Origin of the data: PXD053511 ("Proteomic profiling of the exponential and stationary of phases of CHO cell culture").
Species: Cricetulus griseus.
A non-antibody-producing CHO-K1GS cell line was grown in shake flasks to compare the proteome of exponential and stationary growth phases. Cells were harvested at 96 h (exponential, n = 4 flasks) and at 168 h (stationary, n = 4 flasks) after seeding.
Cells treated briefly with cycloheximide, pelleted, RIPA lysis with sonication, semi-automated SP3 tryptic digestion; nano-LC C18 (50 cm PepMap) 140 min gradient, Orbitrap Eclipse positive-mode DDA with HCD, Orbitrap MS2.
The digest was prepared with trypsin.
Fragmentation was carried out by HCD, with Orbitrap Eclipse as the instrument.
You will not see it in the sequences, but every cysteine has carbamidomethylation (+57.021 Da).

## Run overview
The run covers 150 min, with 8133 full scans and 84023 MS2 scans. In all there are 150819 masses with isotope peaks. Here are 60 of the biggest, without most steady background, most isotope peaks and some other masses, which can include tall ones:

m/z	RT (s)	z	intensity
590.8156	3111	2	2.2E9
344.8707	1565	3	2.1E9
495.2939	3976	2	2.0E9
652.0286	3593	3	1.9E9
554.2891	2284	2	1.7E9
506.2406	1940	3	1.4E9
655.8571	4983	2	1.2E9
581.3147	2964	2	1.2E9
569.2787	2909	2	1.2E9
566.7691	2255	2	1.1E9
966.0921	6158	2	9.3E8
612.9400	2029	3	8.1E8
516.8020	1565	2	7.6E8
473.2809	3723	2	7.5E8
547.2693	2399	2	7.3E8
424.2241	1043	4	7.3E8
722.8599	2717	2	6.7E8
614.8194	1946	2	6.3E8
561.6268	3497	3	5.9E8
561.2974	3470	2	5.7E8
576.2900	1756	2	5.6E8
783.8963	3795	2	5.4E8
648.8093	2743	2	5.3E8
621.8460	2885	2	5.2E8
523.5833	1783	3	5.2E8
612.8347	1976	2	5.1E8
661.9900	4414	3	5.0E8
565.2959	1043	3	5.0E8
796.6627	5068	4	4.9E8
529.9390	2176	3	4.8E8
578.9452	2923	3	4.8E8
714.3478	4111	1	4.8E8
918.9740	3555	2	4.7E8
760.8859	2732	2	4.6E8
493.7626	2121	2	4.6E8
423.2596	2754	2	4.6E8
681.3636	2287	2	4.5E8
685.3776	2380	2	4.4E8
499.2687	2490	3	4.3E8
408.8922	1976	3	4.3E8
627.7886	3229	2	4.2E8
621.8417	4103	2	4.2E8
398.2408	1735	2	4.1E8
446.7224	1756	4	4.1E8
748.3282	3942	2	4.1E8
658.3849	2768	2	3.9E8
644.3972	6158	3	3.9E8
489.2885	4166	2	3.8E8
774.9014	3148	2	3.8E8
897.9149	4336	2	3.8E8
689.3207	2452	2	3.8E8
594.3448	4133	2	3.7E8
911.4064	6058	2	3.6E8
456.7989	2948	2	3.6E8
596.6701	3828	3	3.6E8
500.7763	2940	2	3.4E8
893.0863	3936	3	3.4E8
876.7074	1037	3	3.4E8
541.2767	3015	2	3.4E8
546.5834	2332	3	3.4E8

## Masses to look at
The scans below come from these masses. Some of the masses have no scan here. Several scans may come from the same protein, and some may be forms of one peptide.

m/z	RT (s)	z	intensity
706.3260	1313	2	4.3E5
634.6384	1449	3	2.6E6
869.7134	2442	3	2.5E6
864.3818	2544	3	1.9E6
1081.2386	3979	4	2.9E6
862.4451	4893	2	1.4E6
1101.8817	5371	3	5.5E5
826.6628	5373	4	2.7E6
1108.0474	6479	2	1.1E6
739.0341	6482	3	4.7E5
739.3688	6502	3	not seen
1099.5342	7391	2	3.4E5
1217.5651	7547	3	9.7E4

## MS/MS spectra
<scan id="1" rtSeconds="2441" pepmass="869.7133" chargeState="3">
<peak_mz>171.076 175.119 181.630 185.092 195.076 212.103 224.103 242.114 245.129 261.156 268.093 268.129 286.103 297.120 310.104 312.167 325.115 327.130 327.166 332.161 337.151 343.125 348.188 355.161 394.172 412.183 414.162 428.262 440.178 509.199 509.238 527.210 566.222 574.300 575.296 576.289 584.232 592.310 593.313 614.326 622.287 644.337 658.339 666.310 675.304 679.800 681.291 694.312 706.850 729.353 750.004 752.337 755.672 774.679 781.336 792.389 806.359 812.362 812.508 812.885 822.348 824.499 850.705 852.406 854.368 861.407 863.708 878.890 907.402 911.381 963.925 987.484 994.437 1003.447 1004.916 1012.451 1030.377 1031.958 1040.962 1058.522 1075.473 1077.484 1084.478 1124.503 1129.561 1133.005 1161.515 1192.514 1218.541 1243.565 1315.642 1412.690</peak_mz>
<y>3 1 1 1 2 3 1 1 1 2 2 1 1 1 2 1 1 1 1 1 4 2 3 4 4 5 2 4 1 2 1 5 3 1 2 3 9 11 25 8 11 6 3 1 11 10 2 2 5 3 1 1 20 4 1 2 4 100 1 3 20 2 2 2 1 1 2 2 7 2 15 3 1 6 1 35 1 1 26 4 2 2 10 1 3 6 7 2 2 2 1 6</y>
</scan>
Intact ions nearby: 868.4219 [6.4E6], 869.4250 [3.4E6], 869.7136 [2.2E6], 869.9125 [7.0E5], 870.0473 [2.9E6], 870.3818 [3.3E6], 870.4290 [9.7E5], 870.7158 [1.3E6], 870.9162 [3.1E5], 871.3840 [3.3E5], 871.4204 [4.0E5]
Labelled peaks: {"y1 +R": 175.119, "y4 +VGP": 428.262, "y6 +GE": 614.326, "y7 +D": 729.353, "y12": 1243.565, "y12++": 622.287, "y13++ +D": 679.800, "y16++ +P(ox)GD": 822.348, "y17++ +L": 878.890, "y18++ +G": 907.402, "y19++ +P(ox)": 963.925, "y20++ +P": 1012.451, "y21++ +G": 1040.962, "y22++ +S": 1084.478, "y23++ +P": 1133.005, "y24++ +G": 1161.515, "y24+++": 774.679, "y25+++ +P(ox)": 812.362, "y26+++ +D": 850.705, "b3 +GDP(ox)": 286.103, "b4 +G": 343.125, "b5 +P": 440.178, "b6 +S": 527.210, "b7 +G": 584.232, "b8 +P": 681.291, "b12": 1077.484, "y3-NH3": 312.167, "y20-H2O++": 1003.447, "y21-H2O++": 1031.958, "y22-H2O++": 1075.473, "b3-H2O": 268.093, "b4-H2O": 325.115, "b6-H2O": 509.199, "b7-H2O": 566.222, "a5": 412.183, "precursor-H2O+++": 863.708, "internal P(ox)G": 171.076, "internal PS": 185.092, "internal GPS-H2O": 224.103, "internal GPS": 242.114, "internal P(ox)GP": 268.129, "internal P(ox)GPS": 355.161, "internal P(ox)GPSGP": 509.238}
Assignment: GDP(ox)GPSGPP(ox)GLP(ox)GDDGERGDDGEVGPR 70%

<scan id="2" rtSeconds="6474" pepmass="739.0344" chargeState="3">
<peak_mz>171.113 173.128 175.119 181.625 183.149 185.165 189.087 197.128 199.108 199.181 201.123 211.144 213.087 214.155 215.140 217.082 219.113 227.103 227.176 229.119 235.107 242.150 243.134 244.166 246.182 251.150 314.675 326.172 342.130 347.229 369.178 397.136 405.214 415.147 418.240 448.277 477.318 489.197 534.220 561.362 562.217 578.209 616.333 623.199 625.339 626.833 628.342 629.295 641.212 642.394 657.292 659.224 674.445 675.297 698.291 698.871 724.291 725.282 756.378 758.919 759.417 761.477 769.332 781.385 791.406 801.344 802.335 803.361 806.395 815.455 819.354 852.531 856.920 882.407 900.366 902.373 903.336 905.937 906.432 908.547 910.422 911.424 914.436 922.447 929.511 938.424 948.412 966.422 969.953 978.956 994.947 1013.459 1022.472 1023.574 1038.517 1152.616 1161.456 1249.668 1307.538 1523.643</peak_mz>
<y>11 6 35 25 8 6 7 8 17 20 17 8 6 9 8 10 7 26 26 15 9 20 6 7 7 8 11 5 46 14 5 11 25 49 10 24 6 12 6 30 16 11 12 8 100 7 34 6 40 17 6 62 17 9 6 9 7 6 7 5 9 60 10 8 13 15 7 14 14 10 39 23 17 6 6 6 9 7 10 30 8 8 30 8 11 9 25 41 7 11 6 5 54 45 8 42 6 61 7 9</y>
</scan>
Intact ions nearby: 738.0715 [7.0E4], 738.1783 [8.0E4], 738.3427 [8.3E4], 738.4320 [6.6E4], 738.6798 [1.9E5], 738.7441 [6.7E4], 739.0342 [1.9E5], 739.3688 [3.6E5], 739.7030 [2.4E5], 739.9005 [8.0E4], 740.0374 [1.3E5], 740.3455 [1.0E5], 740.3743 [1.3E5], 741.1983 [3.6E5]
Labelled peaks: {"y2 +VK": 246.182, "y3 +T": 347.229, "y4 +T": 448.277, "y5 +L": 561.362, "y6 +I": 674.445, "y7 +S": 761.477, "y8 +F": 908.547, "y9 +D": 1023.574, "y10 +E": 1152.616, "y11 +P": 1249.668, "y11++": 625.339, "y12++ +F": 698.871, "y16++": 905.937, "b2 +QL": 242.150, "b3 +Y": 405.214, "b7": 819.354, "b8 +F": 966.422, "b11 +PED": 1307.538, "y11-H2O++": 616.333, "y17-NH3++": 978.956, "b7-H2O": 801.344, "b8-H2O": 948.412, "b13-H2O": 1523.643, "a2": 214.155, "a8": 938.424, "internal SI-CO": 173.128, "internal LT-H2O": 197.128, "internal PE-CO": 199.108, "internal IL-CO": 199.181, "internal SI": 201.123, "internal PD": 213.087, "internal LT": 215.140, "internal PE": 227.103, "internal IL": 227.176, "internal FS": 235.107, "internal PED": 342.130, "internal PDSD": 415.147, "internal DFPE": 489.197, "internal PDSDF": 562.217, "y16++ isotope": 906.432}
Assignment: QLYPDSDFPEDFSILTTVK 99%

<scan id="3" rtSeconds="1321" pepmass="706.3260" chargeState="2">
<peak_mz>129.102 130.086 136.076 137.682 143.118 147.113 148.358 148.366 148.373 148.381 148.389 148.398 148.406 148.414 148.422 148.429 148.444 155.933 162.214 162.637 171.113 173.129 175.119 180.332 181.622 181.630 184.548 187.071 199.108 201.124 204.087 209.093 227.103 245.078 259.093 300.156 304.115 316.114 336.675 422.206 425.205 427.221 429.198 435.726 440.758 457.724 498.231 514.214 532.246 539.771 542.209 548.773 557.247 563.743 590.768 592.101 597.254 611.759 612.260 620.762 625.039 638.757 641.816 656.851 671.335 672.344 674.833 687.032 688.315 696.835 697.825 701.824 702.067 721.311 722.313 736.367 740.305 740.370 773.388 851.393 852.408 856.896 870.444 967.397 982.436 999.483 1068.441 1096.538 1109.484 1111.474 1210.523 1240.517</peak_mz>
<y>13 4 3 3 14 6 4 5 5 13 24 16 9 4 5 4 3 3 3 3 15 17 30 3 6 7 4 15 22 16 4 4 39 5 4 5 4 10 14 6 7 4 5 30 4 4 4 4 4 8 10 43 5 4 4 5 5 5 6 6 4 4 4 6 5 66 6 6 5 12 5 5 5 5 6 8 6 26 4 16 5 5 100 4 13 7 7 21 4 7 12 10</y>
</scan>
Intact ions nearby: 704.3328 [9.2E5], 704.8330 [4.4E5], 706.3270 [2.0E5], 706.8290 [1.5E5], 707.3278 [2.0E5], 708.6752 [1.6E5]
Labelled peaks: {"y1 +R": 175.119, "y8": 672.344, "y8++": 336.675, "y9 +T": 773.388, "y10 +P": 870.444, "y10++": 435.726, "y11 +E": 999.483, "y12 +P": 1096.538, "y12++": 548.773, "b2 +AD": 187.071, "b3 +E": 316.114, "b5 +PE": 542.209, "b7 +PT": 740.305, "y12-H2O++": 539.771, "a5": 514.214, "internal PEPT": 425.205}
Assignment: ADEPEPTPGSGGAAR 99%

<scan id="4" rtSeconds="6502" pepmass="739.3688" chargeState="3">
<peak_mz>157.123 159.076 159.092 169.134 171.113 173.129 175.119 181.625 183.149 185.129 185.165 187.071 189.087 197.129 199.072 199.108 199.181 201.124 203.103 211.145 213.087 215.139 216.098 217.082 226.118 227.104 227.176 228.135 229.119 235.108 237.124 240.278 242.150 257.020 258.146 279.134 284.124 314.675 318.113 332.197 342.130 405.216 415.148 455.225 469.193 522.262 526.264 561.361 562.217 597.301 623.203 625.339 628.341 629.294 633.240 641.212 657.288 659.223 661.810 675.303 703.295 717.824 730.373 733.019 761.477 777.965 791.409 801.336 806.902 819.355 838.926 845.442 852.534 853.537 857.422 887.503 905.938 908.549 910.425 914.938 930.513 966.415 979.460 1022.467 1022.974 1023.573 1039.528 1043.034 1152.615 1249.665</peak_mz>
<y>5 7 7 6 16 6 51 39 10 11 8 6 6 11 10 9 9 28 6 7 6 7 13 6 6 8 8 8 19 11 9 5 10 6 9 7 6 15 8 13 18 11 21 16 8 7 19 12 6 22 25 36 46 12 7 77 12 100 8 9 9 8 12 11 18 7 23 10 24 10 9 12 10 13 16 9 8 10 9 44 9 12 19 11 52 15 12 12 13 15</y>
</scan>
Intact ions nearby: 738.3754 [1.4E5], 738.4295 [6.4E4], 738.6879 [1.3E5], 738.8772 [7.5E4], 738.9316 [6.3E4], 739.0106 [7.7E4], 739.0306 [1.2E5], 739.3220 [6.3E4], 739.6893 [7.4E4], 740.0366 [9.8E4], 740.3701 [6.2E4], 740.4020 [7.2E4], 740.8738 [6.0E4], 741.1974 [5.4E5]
Labelled peaks: {"y5": 561.361, "y7 +SI": 761.477, "y8 +F": 908.549, "y9 +D": 1023.573, "y10 +E": 1152.615, "y11 +P": 1249.665, "y11++": 625.339, "y15++": 857.422, "y16++ +P": 905.938, "b2 +QL": 242.150, "b3 +Y": 405.216, "b7": 819.355, "b8 +F": 966.415, "b7-H2O": 801.336, "precursor-H2O+++": 733.019}
Assignment: QLYPDSDFPEDFSILTTVK with an M+1 precursor 99%

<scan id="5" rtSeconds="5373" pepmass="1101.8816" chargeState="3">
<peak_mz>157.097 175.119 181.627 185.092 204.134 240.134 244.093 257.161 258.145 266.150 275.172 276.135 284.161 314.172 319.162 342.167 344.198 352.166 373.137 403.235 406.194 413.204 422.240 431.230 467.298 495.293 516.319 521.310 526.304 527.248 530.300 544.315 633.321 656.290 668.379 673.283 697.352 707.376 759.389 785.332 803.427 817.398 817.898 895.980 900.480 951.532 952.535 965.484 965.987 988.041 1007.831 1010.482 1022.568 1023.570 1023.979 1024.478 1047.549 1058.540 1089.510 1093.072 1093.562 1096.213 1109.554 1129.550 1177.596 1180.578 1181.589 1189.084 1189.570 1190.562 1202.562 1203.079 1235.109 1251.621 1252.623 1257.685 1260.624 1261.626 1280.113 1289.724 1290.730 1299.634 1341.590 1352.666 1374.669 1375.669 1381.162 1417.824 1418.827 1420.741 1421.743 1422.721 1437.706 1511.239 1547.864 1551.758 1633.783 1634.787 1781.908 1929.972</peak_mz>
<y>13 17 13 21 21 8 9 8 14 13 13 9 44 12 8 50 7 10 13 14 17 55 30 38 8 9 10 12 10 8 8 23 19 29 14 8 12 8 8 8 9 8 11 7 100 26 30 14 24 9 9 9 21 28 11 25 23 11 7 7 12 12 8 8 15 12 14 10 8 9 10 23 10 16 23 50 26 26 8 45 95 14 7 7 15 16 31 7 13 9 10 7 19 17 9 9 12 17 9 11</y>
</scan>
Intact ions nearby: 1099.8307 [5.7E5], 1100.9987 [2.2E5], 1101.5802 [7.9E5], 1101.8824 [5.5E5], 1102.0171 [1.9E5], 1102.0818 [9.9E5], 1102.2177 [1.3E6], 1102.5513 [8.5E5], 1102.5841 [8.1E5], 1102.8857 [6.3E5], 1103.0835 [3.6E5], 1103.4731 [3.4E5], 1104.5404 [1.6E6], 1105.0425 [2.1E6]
Labelled peaks: {"y2 +GK": 204.134, "y3 +D": 319.162, "y4 +S": 406.194, "y6 +NL": 633.321, "y8 +GI": 803.427, "y9 +P": 900.480, "y10 +F": 1047.549, "y12 +PL": 1257.685, "y13 +Y": 1420.741, "y18": 1929.972, "y18++": 965.484, "b2 +SP": 185.092, "b3 +V": 284.161, "b4 +F": 431.230, "b5 +L": 544.315, "b6 +Y": 707.376, "b12": 1374.669, "b18++": 1023.979, "y28-NH3++": 1551.758, "b3-H2O": 266.150, "b5-H2O": 526.304, "a2": 157.097, "a4": 403.235, "a5": 516.319, "precursor-NH3+++": 1096.213, "internal PVF": 344.198, "internal PGINL": 495.293, "internal PGPEEY": 673.283, "y18++ isotope": 965.987, "b18++ isotope": 1024.478, "b12 isotope": 1375.669, "y13 isotope": 1421.743}
Assignment: SPVFLYEDHTGKPGPEEYPLFPGINLSDGK 99%

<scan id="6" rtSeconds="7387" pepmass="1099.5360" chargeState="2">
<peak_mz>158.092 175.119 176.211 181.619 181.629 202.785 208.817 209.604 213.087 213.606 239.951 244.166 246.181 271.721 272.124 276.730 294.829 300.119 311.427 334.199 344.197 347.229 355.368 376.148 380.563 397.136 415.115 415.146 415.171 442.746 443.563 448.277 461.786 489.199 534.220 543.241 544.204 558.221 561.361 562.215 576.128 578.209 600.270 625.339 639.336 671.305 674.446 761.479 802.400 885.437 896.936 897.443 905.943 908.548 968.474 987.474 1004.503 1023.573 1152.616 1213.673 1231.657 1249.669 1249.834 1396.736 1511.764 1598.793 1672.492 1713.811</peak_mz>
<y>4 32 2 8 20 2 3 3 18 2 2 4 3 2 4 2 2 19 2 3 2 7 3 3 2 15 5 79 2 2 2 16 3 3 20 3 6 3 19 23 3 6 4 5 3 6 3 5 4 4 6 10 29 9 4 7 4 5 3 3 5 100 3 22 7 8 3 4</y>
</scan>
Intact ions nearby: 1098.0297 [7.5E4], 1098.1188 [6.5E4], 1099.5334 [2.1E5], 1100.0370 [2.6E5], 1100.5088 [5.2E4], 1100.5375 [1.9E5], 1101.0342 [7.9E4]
Against scan 2, the neutral mass is about 17.02 Da lighter. The peaks in common include scan 2's y6, y7, y8, y9, y10, y11, y11++ and y16++.
Labelled peaks: {"y2 +VK": 246.181, "y3 +T": 347.229, "y4 +T": 448.277, "y5 +L": 561.361, "y6 +I": 674.446, "y7 +S": 761.479, "y8 +F": 908.548, "y9 +D": 1023.573, "y10 +E": 1152.616, "y11 +P": 1249.669, "y11++": 625.339, "y12 +F": 1396.736, "y13 +D": 1511.764, "y14 +S": 1598.793, "y15 +D": 1713.811, "y16++ +P": 905.943, "y17++ +Y": 987.474, "b5": 600.270, "y11-H2O": 1231.657, "y16-H2O++": 896.936, "internal PD": 213.087, "internal PDS": 300.119, "internal YPD": 376.148, "internal PDSD": 415.146, "internal DFPE": 489.199, "internal PDSDF": 562.215, "y16-H2O++ isotope": 897.443}
Assignment: (pyro)-QLYPDSDFPEDFSILTTVK 99%

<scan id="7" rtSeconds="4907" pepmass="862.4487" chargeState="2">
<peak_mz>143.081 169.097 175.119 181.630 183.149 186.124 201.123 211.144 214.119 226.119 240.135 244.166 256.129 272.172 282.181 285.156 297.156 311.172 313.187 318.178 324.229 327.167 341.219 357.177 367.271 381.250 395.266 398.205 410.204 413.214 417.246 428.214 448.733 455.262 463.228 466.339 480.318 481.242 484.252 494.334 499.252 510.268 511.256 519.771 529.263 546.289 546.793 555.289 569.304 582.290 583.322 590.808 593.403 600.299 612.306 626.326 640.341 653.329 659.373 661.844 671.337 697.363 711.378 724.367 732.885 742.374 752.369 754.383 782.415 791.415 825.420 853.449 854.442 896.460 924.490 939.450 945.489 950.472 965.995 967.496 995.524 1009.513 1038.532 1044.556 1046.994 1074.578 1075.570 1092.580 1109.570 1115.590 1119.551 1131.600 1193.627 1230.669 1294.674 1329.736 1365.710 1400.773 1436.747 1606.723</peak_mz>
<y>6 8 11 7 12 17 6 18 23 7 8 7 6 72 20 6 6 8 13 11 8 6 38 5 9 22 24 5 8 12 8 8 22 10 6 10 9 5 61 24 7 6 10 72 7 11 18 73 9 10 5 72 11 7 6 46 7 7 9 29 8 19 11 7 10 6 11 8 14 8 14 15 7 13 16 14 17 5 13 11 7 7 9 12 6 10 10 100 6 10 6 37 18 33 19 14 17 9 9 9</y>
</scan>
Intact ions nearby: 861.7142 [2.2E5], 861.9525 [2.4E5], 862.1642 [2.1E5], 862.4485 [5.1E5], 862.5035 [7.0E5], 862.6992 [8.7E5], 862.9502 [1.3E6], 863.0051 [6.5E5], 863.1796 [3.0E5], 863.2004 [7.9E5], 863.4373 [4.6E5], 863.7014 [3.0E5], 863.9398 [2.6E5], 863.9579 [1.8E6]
Labelled peaks: {"y1 +R": 175.119, "b3-CH4SO": 226.119, "b4-CH4SO": 297.156, "precursor-H2O++": 853.449}
Assignment: M(ox)AAAFRRGCGVSGVLR 30%
Another precursor seems to contribute: LPLAVVGSNTIIEVNGK/2 at m/z 862.50, with b2 211.144, y3 318.178, b3 324.229, b4 395.266, y4 417.246, b5 494.334, y5 546.289, b6 593.403, y6 659.373, y10 1074.578, y11 1131.600, y12 1230.669, y13 1329.736, y14 1400.773

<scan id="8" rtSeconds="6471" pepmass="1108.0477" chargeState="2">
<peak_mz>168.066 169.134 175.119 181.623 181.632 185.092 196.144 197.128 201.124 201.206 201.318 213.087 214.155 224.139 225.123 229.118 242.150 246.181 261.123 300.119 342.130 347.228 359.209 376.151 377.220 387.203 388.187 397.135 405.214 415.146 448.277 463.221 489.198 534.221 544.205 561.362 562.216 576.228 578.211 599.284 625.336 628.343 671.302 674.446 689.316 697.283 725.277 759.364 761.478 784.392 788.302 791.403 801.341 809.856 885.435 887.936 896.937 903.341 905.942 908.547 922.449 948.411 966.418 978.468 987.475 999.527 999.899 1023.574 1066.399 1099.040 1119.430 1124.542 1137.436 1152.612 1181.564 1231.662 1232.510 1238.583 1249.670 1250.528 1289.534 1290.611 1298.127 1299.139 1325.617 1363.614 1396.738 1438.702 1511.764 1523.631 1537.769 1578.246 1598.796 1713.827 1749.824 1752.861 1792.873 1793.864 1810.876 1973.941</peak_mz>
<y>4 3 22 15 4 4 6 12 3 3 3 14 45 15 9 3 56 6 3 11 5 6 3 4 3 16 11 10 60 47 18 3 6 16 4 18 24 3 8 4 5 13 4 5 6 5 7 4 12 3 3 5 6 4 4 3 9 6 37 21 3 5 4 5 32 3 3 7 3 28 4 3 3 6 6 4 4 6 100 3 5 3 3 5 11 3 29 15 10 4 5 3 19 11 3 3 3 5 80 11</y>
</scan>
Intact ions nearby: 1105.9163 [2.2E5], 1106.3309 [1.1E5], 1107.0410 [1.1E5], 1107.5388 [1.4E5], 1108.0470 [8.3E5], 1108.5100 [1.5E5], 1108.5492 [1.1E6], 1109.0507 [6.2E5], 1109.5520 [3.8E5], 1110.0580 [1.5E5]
The same neutral mass as scan 2, at another charge and at about the same time. The peaks in common include that scan's y6, y7, y8, y9, y10, y11, y11++ and y16++.
Labelled peaks: {"y2 +VK": 246.181, "y3 +T": 347.228, "y4 +T": 448.277, "y5 +L": 561.362, "y6 +I": 674.446, "y7 +S": 761.478, "y8 +F": 908.547, "y9 +D": 1023.574, "y10 +E": 1152.612, "y11 +P": 1249.670, "y11++": 625.336, "y12 +F": 1396.738, "y13 +D": 1511.764, "y14 +S": 1598.796, "y15 +D": 1713.827, "y16 +P": 1810.876, "y16++": 905.942, "y17 +Y": 1973.941, "y17++": 987.475, "b2 +QL": 242.150, "b3 +Y": 405.214, "b8": 966.418, "y11-H2O": 1231.662, "y16-H2O": 1792.873, "y16-NH3": 1793.864, "y16-H2O++": 896.937, "y17-H2O++": 978.468, "b2-H2O": 224.139, "b2-NH3": 225.123, "b3-H2O": 387.203, "b3-NH3": 388.187, "b5-H2O": 599.284, "b7-H2O": 801.341, "b8-H2O": 948.411, "b11-H2O": 1289.534, "b13-H2O": 1523.631, "a2": 214.155, "a3": 377.220, "precursor-H2O++": 1099.040, "internal PD-CO": 185.092, "internal SI": 201.124, "internal PD": 213.087, "internal YP": 261.123, "internal PDS": 300.119, "internal PED": 342.130, "internal YPD": 376.151, "internal PDSD": 415.146, "internal DFSI": 463.221, "internal DFPE": 489.198, "internal PDSDF": 562.216, "internal PEDFS": 576.228, "internal PEDFSI": 689.316}
Assignment: QLYPDSDFPEDFSILTTVK 99%

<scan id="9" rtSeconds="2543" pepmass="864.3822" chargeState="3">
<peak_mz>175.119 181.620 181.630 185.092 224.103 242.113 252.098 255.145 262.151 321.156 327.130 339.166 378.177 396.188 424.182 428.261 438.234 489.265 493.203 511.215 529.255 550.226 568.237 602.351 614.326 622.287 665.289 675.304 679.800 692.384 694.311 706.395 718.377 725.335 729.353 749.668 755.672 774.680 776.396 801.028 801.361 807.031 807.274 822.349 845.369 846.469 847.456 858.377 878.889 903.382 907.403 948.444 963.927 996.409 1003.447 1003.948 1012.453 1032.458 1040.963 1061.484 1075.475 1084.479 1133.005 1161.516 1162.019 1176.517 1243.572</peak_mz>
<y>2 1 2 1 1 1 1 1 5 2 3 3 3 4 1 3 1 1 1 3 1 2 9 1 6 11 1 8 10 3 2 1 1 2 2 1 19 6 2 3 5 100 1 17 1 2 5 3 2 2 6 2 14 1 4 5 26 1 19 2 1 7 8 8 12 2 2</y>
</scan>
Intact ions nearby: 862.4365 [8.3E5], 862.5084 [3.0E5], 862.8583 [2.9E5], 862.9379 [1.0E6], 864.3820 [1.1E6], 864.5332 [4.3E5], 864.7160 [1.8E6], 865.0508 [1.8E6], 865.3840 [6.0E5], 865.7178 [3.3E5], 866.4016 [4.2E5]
Labelled peaks: {"y1 +R": 175.119, "y4 +VGP": 428.261, "y6 +GE": 614.326, "y7 +D": 729.353, "y10++ +RGD": 529.255, "y12 +GE": 1243.572, "y12++": 622.287, "y13++ +D": 679.800, "y16++ +P(ox)GD": 822.349, "y17++ +L": 878.889, "y18++ +G": 907.403, "y19++ +P(ox)": 963.927, "y20++ +P": 1012.453, "y21++ +G": 1040.963, "y22++ +S": 1084.479, "y23++ +P": 1133.005, "y24++ +G": 1161.516, "y24+++": 774.680, "y25+++ +P": 807.031, "y26+++ +D": 845.369, "b4": 327.130, "b5 +P": 424.182, "b6 +S": 511.215, "b7 +G": 568.237, "b8 +P": 665.289, "b11 +P(ox)GL": 948.444, "b12 +P(ox)": 1061.484, "y2-NH3": 255.145, "y20-H2O++": 1003.447, "y20-NH3++": 1003.948, "y21-NH3++": 1032.458, "y22-H2O++": 1075.475, "b3-H2O": 252.098, "b6-H2O": 493.203, "b7-H2O": 550.226, "a3": 242.113, "a5": 396.188, "precursor-H2O+++": 858.377, "internal PS": 185.092, "internal PGPS": 339.166, "y24++ isotope": 1162.019}
Assignment: GDPGPSGPP(ox)GLP(ox)GDDGERGDDGEVGPR 90%

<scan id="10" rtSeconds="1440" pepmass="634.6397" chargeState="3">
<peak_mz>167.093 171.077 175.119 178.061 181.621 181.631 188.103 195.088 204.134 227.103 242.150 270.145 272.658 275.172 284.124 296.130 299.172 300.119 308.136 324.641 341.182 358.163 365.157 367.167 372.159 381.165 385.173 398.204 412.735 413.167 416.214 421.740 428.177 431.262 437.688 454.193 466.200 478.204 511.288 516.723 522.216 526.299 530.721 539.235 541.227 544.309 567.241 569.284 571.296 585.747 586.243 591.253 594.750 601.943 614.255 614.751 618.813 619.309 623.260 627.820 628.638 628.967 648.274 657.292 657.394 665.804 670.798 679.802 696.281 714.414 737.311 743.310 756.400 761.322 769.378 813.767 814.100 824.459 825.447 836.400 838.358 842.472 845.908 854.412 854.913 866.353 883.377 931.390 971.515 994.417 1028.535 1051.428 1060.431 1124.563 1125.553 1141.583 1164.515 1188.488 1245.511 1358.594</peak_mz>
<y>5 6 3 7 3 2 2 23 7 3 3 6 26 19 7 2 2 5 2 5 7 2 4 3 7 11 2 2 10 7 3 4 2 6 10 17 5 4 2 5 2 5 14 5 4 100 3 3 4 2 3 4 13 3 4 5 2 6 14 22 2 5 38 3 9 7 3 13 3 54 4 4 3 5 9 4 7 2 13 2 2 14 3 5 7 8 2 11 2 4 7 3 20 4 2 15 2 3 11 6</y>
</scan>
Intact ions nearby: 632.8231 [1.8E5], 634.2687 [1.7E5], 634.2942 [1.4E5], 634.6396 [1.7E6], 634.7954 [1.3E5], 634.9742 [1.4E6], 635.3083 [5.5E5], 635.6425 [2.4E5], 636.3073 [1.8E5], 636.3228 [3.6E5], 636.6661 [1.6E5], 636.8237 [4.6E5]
Labelled peaks: {"y2 +GK": 204.134, "y3 +A": 275.172, "y5 +GV": 431.262, "y6 +P(ox)": 544.309, "y6++": 272.658, "y7 +L": 657.394, "y8 +G": 714.414, "y9 +Q": 842.472, "y9++": 421.740, "y10 +E": 971.515, "y11 +G": 1028.535, "y12 +P(ox)": 1141.583, "y12++": 571.296, "y13++ +P(ox)": 627.820, "y16++ +P(ox)P(ox)G": 769.378, "y18++ +P(ox)G": 854.412, "b2 +GH": 195.088, "b3 +P(ox)": 308.136, "b4 +G": 365.157, "b5 +P(ox)": 478.204, "b6 +P(ox)": 591.253, "b6++": 296.130, "b7 +G": 648.274, "b7++": 324.641, "b8 +P(ox)": 761.322, "b8++": 381.165, "b9++ +P(ox)": 437.688, "b10 +G": 931.390, "b10++": 466.200, "b11 +E": 1060.431, "b11++": 530.721, "b12 +Q": 1188.488, "b12++": 594.750, "b13 +G": 1245.511, "b13++": 623.260, "b14 +L": 1358.594, "b14++": 679.802, "y9-NH3": 825.447, "y12-NH3": 1124.563, "y13-H2O++": 618.813, "y13-NH3++": 619.309, "b8-H2O": 743.310, "b8-H2O++": 372.159, "b12-H2O++": 585.747, "b12-NH3++": 586.243, "b13-H2O++": 614.255, "b13-NH3++": 614.751, "b14-H2O++": 670.798, "a2": 167.093, "precursor-H2O+++": 628.638, "precursor-NH3+++": 628.967, "internal P(ox)G": 171.077, "internal P(ox)P(ox)": 227.103, "internal P(ox)GV": 270.145, "internal P(ox)GP(ox)": 284.124, "internal QGL": 299.172, "internal P(ox)GE": 300.119, "internal GLP(ox)G": 341.182, "internal P(ox)GVAG": 398.204, "internal P(ox)P(ox)GE": 413.167, "internal P(ox)GEQ": 428.177, "internal P(ox)GP(ox)P(ox)G": 454.193, "internal P(ox)P(ox)GEQ": 541.227, "internal P(ox)GP(ox)P(ox)GP(ox)": 567.241, "y18++ isotope": 854.913}
Assignment: GHP(ox)GP(ox)P(ox)GP(ox)P(ox)GEQGLP(ox)GVAGK 90%

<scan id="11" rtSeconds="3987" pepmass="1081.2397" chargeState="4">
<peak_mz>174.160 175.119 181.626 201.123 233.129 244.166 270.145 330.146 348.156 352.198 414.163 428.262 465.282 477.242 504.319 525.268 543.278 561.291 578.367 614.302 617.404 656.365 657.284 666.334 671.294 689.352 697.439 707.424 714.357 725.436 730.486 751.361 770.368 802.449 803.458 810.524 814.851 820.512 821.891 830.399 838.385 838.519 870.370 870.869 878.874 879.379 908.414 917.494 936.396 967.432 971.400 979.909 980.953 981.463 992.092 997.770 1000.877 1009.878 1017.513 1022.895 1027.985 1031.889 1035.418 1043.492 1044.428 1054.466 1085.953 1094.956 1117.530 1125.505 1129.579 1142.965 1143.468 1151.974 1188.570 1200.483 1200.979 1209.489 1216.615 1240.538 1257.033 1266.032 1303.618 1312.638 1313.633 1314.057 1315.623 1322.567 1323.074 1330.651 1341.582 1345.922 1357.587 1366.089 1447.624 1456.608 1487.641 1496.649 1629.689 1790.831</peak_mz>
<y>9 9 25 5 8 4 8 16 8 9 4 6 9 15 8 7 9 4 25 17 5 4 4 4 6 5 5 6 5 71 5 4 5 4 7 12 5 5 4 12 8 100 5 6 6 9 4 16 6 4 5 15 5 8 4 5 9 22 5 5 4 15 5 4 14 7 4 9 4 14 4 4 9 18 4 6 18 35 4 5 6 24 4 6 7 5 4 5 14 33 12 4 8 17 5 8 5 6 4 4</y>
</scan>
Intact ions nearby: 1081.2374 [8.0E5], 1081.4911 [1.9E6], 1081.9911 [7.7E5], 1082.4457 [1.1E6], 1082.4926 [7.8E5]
Labelled peaks: nothing assigned
Assignment: unknown

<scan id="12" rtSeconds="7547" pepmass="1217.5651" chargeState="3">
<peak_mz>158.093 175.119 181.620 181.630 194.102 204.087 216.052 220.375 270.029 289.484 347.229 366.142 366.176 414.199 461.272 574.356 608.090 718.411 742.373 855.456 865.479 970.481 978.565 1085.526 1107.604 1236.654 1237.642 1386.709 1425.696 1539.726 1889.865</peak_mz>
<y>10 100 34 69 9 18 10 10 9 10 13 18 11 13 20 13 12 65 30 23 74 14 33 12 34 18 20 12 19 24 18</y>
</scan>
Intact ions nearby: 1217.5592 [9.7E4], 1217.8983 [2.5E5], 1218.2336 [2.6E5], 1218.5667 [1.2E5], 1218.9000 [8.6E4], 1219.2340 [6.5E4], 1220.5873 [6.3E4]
Labelled peaks: {"y3 +SLK": 347.229, "y4 +N": 461.272, "y5 +L": 574.356, "y7 +GS": 718.411, "y8 +F": 865.479, "y9 +I": 978.565, "y10 +E": 1107.604, "y11 +E": 1236.654, "y14 +DGM": 1539.726, "b4": 414.199, "b7 +SQL": 742.373, "b8 +L": 855.456, "b9 +D": 970.481}
Assignment: NIDASQLLDDGAGESYLDYADGMEEIFGSLNSLK 90%

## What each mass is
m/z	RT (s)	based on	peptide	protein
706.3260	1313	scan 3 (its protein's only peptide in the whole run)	ADEPEPTPGSGGAAR	Gmcl1 (rests on one peptide)
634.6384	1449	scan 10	GHP(ox)GP(ox)P(ox)GP(ox)P(ox)GEQGLP(ox)GVAGK	Collagen alpha-1(V) chain isoform X2 (A0A8C2LPA4)
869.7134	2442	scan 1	GDP(ox)GPSGPP(ox)GLP(ox)GDDGERGDDGEVGPR (uncertain)	Collagen alpha-1(V) chain isoform X2 (A0A8C2LPA4), if the peptide is right
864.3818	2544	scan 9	GDPGPSGPP(ox)GLP(ox)GDDGERGDDGEVGPR	Collagen alpha-1(V) chain isoform X2 (A0A8C2LPA4)
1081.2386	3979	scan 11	not assigned	-
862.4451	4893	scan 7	M(ox)AAAFRRGCGVSGVLR (only a guess)	-
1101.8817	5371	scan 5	SPVFLYEDHTGKPGPEEYPLFPGINLSDGK	Collagen alpha-1(V) chain isoform X2 (A0A8C2LPA4)
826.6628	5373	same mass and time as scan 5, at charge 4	SPVFLYEDHTGKPGPEEYPLFPGINLSDGK	Collagen alpha-1(V) chain isoform X2 (A0A8C2LPA4)
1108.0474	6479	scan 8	QLYPDSDFPEDFSILTTVK	Collagen alpha-1(V) chain isoform X2 (A0A8C2LPA4)
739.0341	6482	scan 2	QLYPDSDFPEDFSILTTVK	Collagen alpha-1(V) chain isoform X2 (A0A8C2LPA4)
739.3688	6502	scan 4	QLYPDSDFPEDFSILTTVK with an M+1 precursor	Collagen alpha-1(V) chain isoform X2 (A0A8C2LPA4)
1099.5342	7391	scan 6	(pyro)-QLYPDSDFPEDFSILTTVK	Collagen alpha-1(V) chain isoform X2 (A0A8C2LPA4)
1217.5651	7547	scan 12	NIDASQLLDDGAGESYLDYADGMEEIFGSLNSLK	Collagen alpha-1(V) chain isoform X2 (A0A8C2LPA4)

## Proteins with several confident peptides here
- Scans 2, 4, 5, 6, 8, 9, 10 and 12: 5 peptides of Collagen alpha-1(V) chain isoform X2 (LOC107977033, A0A8C2LPA4). These scans cover residues 89-107, 135-164, 648-674, 1017-1036 and 1588-1621 of its 1840 residues. Scan 1 may belong here too.